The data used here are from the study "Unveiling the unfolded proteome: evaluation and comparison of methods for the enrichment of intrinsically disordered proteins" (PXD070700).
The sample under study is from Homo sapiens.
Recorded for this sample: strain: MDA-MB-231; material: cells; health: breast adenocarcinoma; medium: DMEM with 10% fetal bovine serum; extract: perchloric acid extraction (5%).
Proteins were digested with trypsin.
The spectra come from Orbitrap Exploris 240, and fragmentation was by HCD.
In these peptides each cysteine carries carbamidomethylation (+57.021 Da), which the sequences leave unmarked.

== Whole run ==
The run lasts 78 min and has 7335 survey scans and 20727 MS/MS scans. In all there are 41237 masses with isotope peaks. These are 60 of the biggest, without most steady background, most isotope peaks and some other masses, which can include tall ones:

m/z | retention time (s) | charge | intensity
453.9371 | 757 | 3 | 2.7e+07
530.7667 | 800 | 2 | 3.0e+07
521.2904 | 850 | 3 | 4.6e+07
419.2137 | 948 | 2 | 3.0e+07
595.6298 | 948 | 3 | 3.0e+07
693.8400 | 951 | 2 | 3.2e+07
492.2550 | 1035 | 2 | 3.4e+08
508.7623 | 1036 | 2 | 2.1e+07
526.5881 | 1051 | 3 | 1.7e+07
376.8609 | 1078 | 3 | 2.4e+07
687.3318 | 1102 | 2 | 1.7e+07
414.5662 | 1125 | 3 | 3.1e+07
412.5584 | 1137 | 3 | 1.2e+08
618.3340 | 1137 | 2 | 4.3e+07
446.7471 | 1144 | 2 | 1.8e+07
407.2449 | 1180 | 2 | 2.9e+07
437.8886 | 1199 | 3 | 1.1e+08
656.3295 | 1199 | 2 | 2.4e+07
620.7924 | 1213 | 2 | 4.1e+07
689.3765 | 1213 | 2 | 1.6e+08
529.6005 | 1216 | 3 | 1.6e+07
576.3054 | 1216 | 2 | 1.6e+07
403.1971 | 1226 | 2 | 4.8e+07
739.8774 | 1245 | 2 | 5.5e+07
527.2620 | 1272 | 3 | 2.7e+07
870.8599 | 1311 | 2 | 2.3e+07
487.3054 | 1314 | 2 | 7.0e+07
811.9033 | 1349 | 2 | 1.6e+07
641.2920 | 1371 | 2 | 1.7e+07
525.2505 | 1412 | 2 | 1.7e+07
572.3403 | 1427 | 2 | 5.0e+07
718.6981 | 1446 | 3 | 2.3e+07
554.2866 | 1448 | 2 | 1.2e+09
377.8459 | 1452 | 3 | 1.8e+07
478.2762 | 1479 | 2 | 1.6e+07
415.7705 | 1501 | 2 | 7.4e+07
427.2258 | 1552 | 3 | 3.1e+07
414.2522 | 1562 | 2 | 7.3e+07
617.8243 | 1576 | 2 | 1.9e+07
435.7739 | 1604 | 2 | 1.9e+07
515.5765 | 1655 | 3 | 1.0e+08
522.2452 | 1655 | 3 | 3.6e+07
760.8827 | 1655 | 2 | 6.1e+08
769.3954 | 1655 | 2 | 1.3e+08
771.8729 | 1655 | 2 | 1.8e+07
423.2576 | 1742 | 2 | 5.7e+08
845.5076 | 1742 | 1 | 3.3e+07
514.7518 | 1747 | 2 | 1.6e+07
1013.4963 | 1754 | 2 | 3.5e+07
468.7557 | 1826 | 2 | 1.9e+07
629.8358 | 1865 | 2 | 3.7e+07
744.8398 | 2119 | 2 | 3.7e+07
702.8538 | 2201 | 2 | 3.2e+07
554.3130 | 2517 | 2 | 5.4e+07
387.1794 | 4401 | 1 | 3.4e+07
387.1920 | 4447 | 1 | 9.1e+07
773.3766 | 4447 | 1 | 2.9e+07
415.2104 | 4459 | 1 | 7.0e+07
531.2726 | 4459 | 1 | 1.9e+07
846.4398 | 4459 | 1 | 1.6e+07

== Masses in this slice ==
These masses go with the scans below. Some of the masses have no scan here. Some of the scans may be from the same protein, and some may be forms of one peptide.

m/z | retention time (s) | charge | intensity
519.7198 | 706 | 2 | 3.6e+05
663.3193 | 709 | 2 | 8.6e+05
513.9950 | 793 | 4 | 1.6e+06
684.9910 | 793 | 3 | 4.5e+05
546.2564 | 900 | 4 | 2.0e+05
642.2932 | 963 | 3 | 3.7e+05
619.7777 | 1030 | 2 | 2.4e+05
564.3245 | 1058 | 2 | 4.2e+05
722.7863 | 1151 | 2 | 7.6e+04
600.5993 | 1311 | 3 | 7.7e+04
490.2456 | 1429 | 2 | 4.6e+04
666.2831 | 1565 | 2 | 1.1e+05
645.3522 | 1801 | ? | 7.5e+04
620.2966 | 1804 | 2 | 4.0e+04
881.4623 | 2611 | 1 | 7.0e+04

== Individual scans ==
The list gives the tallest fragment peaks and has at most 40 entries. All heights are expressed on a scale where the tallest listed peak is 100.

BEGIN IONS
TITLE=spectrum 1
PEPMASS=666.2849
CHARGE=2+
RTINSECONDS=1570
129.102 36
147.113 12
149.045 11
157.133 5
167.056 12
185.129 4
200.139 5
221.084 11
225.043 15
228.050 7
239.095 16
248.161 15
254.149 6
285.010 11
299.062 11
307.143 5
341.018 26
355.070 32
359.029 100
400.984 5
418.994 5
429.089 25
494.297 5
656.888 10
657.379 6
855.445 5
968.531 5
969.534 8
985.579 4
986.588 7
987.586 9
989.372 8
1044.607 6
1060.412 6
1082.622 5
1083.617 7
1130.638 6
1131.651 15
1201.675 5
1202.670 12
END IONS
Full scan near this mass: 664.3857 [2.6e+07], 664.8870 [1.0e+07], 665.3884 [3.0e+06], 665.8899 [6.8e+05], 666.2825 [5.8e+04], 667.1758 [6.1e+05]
Sequences that fit:
#1 ASLADSGEYMCK [good]
Source protein: Pro-neuregulin-1, membrane-bound isoform (NRG1, Q02297)
Explained peaks:
* 129.102 = y1-H2O
* 147.113 = y1
* 254.149 = b3-H2O
* 307.143 = y2
* 989.372 = y8
* 1060.412 = y9

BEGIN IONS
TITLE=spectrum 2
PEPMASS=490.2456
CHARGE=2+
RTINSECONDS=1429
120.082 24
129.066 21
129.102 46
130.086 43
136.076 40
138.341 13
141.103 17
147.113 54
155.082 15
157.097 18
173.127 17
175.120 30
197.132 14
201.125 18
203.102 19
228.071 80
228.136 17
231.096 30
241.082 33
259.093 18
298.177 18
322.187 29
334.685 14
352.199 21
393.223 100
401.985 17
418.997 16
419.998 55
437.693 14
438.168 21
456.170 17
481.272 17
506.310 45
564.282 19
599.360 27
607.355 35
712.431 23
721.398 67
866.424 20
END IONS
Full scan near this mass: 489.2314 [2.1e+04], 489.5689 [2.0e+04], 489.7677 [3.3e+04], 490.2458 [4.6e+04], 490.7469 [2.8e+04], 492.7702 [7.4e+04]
Sequences that fit:
#1 EENTIAFR [firm]
Source protein: Mucolipin-1 (MCOLN1, Q9GZU1)
Explained peaks:
* 120.082 = imm F
* 175.120 = y1
* 231.096 = a2
* 241.082 = b2-H2O
* 259.093 = b2
* 322.187 = y2
* 352.199 = y6-H2O++
* 393.223 = y3
* 456.170 = b4-H2O
* 506.310 = y4
* 607.355 = y5
* 721.398 = y6

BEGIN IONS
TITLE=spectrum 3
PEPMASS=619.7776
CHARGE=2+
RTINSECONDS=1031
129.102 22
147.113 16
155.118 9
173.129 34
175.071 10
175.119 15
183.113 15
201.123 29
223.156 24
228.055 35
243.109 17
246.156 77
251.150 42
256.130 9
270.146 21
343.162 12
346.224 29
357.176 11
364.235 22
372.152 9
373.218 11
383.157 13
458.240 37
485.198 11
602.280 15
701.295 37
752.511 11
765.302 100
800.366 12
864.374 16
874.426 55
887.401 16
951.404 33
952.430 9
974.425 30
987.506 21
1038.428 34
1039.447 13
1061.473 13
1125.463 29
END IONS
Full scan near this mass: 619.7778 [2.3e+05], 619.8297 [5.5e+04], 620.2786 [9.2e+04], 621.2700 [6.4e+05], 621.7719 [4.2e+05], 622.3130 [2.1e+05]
Sequences that fit:
#1 LSSSVM(+15.99)CPDAR [firm]
Source protein: Progranulin (GRN, P28799)
Explained peaks:
* 173.129 = a2
* 175.071 = internal SS
* 175.119 = y1
* 183.113 = b2-H2O
* 201.123 = b2
* 246.156 = y2
* 270.146 = b3-H2O
* 357.176 = b4-H2O
* 383.157 = y6++
* 458.240 = y4
* 765.302 = y6
* 800.366 = y7-CH4SO
* 864.374 = y7
* 887.401 = y8-CH4SO
* 951.404 = y8
* 1038.428 = y9
* 1061.473 = y10-CH4SO
* 1125.463 = y10

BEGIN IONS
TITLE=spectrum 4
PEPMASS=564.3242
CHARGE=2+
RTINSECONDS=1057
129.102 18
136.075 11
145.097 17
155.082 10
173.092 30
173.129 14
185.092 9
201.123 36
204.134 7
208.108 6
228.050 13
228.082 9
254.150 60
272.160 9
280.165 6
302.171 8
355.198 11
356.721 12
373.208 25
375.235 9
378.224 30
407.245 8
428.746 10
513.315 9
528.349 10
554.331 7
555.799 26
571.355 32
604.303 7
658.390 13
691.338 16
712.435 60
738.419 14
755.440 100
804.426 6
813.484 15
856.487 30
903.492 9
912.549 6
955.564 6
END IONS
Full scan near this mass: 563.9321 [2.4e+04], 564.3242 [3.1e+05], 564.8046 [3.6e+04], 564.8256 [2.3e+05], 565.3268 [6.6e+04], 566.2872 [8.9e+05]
Sequences that fit:
#1 ATVTPSPVK(+43.01)GK [good]
Source protein: Nuclear ubiquitous casein and cyclin-dependent kinase substrate 1 (NUCKS1, Q9H1E3)
Explained peaks:
* 129.102 = y1-H2O
* 145.097 = a2
* 155.082 = b2-H2O
* 173.092 = b2
* 173.129 = internal TV-CO
* 185.092 = internal PS
* 201.123 = internal TV
* 204.134 = y2
* 254.150 = b3-H2O
* 272.160 = b3
* 302.171 = internal TVT
* 355.198 = b4-H2O
* 373.208 = b4
* 375.235 = y3
* 378.224 = y7++
* 428.746 = y8++
* 554.331 = y5-NH3
* 571.355 = y5
* 658.390 = y6
* 738.419 = y7-NH3
* 755.440 = y7
* 856.487 = y8
* 955.564 = y9

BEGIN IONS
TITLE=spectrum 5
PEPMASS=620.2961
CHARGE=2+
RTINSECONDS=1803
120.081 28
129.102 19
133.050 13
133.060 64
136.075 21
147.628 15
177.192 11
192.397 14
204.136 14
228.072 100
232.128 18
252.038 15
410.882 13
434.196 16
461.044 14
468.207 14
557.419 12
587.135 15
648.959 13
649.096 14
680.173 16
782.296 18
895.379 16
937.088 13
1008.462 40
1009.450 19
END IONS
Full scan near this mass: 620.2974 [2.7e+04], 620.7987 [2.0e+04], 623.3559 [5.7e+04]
Sequences that fit:
#1 DPSEEHSLLVN [good]
Source protein: Mucolipin-1 (MCOLN1, Q9GZU1)
Explained peaks:
* 133.060 = y1
* 232.128 = y2
* 782.296 = b7
* 895.379 = b8
* 1008.462 = b9

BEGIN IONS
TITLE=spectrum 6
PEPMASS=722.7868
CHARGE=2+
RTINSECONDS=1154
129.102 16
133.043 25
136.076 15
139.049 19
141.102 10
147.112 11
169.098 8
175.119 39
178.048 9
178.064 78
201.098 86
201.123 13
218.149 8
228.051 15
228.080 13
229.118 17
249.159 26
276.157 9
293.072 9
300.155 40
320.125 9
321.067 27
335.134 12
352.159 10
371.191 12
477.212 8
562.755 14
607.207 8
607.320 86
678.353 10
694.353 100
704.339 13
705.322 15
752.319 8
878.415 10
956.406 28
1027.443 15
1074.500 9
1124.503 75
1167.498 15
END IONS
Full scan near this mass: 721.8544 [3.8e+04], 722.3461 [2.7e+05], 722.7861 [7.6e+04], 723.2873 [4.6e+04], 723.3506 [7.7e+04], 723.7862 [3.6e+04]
Sequences that fit:
#1 CCPAGFTCDTQK [good]
Source protein: Progranulin (GRN, P28799)
Explained peaks:
* 129.102 = y1-H2O
* 133.043 = a1
* 147.112 = y1
* 293.072 = a2
* 321.067 = b2
* 562.755 = y10++
* 752.319 = y6
* 956.406 = y8
* 1027.443 = y9
* 1124.503 = y10

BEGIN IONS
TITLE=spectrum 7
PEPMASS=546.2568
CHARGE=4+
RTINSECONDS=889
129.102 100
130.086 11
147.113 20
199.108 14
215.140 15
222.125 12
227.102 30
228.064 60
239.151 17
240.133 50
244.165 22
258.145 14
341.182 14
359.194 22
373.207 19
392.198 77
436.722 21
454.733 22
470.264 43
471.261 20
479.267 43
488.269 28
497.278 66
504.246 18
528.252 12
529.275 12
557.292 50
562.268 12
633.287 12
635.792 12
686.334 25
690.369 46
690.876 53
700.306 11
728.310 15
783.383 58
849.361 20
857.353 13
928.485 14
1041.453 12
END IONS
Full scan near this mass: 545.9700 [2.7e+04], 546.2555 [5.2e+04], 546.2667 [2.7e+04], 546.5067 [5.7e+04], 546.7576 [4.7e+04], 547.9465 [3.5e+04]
Sequences that fit:
#1 EKTPSPKEEDEEPESPPEK [firm]
Source protein: Nuclear ubiquitous casein and cyclin-dependent kinase substrate 1 (NUCKS1, Q9H1E3)
Explained peaks:
* 129.102 = y1-H2O
* 130.086 = y1-NH3
* 147.113 = y1
* 240.133 = b2-H2O
* 258.145 = b2
* 341.182 = b3-H2O
* 359.194 = b3
* 373.207 = y3
* 392.198 = y7++
* 470.264 = y4
* 557.292 = y5
* 562.268 = b10-H2O++
* 635.792 = b11++
* 686.334 = y6
* 700.306 = b12++
* 728.310 = internal PKEEDE
* 783.383 = y7

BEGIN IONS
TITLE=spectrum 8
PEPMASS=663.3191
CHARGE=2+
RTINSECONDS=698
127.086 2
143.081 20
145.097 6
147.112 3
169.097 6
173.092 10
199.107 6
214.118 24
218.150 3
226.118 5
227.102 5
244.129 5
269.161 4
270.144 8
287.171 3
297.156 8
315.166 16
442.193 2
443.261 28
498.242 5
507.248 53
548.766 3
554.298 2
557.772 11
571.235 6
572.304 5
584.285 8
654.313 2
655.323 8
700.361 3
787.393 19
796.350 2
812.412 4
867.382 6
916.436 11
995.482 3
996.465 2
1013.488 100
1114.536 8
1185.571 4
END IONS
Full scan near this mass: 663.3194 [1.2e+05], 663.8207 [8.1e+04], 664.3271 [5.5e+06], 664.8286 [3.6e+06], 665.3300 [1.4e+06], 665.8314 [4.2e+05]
Sequences that fit:
#1 QQQEPTGEPSPK [tentative]
Source protein: High mobility group protein HMGI-C (HMGA2, P52926), if the peptide is right
Explained peaks:
* 147.112 = y1
* 654.313 = precursor-H2O++
* 812.412 = y8

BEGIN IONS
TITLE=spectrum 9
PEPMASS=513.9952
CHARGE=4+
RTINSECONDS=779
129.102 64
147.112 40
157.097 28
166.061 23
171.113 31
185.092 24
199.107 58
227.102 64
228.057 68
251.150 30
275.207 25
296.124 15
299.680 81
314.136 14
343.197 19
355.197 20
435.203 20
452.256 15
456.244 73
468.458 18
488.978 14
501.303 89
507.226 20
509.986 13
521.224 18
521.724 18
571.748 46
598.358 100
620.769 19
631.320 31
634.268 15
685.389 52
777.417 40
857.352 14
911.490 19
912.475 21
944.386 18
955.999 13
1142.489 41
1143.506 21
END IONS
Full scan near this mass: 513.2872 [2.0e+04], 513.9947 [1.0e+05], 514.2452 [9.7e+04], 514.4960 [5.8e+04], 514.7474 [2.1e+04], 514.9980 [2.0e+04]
Sequences that fit:
#1 TPSPKEEDEEPESPPEKK [good]
Source protein: Nuclear ubiquitous casein and cyclin-dependent kinase substrate 1 (NUCKS1, Q9H1E3)
Explained peaks:
* 129.102 = y1-H2O
* 147.112 = y1
* 157.097 = internal PS-CO
* 171.113 = a2
* 185.092 = internal PS
* 199.107 = b2
* 227.102 = internal EP
* 275.207 = y2
* 296.124 = internal PES-H2O
* 299.680 = y5++
* 314.136 = internal PES
* 343.197 = y6++
* 355.197 = internal PKE
* 456.244 = y8++
* 501.303 = y4
* 507.226 = b9++
* 571.748 = b10++
* 598.358 = y5
* 685.389 = y6
* 911.490 = y8
* 1142.489 = b10

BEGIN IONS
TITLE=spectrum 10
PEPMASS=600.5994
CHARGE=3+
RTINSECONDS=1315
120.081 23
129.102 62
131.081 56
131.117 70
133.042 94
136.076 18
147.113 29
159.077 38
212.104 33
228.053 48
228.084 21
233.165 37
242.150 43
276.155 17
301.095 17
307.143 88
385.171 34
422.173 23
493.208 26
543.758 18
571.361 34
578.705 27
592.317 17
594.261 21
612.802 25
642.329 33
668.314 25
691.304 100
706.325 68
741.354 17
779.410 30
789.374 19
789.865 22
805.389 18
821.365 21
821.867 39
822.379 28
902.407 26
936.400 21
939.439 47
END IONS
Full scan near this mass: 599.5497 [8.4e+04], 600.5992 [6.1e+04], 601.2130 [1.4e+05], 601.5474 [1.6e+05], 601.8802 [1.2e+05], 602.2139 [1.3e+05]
Sequences that fit:
#1 GTCEQGPHQVPWM(+15.99)EK [firm]
Source protein: Progranulin (GRN, P28799)
Explained peaks:
* 129.102 = y1-H2O
* 131.081 = a2
* 133.042 = imm C(cam)
* 147.113 = y1
* 159.077 = b2
* 276.155 = y2
* 301.095 = b3-H2O
* 612.802 = y10++
* 642.329 = y5-CH4SO
* 668.314 = y11-NH3++
* 706.325 = y5
* 741.354 = y12++
* 805.389 = y6
* 821.365 = y13++
* 821.867 = y13++ iso1

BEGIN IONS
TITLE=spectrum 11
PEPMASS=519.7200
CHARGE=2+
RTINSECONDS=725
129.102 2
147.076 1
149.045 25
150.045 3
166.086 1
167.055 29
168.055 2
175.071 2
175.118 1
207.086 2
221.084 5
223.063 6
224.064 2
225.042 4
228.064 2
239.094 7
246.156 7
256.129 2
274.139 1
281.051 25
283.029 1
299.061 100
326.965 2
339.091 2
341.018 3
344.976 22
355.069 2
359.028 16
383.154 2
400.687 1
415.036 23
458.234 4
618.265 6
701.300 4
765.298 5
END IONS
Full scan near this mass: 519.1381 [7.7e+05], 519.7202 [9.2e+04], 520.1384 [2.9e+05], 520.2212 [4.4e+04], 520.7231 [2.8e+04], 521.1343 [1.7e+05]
Relative to scan 3, the neutral mass is about 200.12 Da lighter. Recurring here: that scan's y1, y2, y4, y6 and y6++.
Sequences that fit:
#1 SSVM(+15.99)CPDAR [good]
Source protein: Progranulin (GRN, P28799)
Explained peaks:
* 147.076 = a2
* 175.071 = b2
* 175.118 = y1
* 246.156 = y2
* 256.129 = b3-H2O
* 274.139 = b3
* 383.154 = y6++
* 458.234 = y4
* 618.265 = y5
* 701.300 = y6-CH4SO
* 765.298 = y6

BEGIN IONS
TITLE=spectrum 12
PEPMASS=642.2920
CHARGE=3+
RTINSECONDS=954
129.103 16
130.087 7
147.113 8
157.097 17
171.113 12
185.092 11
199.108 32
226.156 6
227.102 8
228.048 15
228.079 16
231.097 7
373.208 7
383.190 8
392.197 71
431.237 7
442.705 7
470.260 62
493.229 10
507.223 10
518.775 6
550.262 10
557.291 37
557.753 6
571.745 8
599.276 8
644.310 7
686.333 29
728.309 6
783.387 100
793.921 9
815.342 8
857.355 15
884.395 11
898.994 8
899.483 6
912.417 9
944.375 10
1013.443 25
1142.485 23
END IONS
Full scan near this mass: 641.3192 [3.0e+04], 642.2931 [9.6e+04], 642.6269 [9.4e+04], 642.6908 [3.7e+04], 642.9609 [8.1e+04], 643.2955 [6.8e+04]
Compared with scan 9, the neutral mass is about 128.10 Da lighter. The peaks in common include that scan's b2, b9++, b10, b10++ and y1. Moved by the same mass, divided by the ion's charge: that scan's y4 to 373.208 (y3 here), y5 to 470.260 (y4 here), y6 to 557.291 (y5 here), y8 to 783.387 (y7 here), y8++ to 392.197 (y7++ here).
Sequences that fit:
#1 TPSPKEEDEEPESPPEK [firm]
Source protein: Nuclear ubiquitous casein and cyclin-dependent kinase substrate 1 (NUCKS1, Q9H1E3)
Explained peaks:
* 129.103 = y1-H2O
* 130.087 = y1-NH3
* 147.113 = y1
* 157.097 = internal PS-CO
* 171.113 = a2
* 185.092 = internal PS
* 199.108 = b2
* 226.156 = internal PK
* 227.102 = internal EP
* 373.208 = y3
* 383.190 = b4
* 392.197 = y7++
* 442.705 = b8++
* 470.260 = y4
* 507.223 = b9++
* 557.291 = y5
* 571.745 = b10++
* 686.333 = y6
* 728.309 = b13++
* 783.387 = y7
* 884.395 = b8
* 1013.443 = b9
* 1142.485 = b10

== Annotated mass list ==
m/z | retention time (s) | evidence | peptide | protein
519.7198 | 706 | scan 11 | SSVM(+15.99)CPDAR | GRN
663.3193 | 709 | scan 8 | QQQEPTGEPSPK (uncertain) | HMGA2, if the peptide is right
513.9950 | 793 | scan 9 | TPSPKEEDEEPESPPEKK | NUCKS1
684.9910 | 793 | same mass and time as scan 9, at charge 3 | TPSPKEEDEEPESPPEKK | NUCKS1
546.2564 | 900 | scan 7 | EKTPSPKEEDEEPESPPEK | NUCKS1
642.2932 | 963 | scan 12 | TPSPKEEDEEPESPPEK | NUCKS1
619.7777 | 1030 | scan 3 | LSSSVM(+15.99)CPDAR | GRN
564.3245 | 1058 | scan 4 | ATVTPSPVK(+43.01)GK | NUCKS1
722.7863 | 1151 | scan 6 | CCPAGFTCDTQK | GRN
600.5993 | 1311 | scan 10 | GTCEQGPHQVPWM(+15.99)EK | GRN
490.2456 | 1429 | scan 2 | EENTIAFR | MCOLN1
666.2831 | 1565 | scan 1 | ASLADSGEYMCK | NRG1
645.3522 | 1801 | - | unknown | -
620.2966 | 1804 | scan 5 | DPSEEHSLLVN | MCOLN1
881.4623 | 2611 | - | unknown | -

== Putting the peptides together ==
- Scans 2 and 5: 2 peptides of Mucolipin-1 (MCOLN1, Q9GZU1). These scans cover residues 95-102 and 570-580 of its 580 residues.
- Scans 3, 6, 10 and 11: 4 peptides of Progranulin (GRN, P28799). These scans cover residues 202-212 and 321-347 of its 593 residues.
- Scans 4, 7, 9 and 12: 4 peptides of Nuclear ubiquitous casein and cyclin-dependent kinase substrate 1 (NUCKS1, Q9H1E3). These scans cover residues 176-186 and 200-219 of its 243 residues.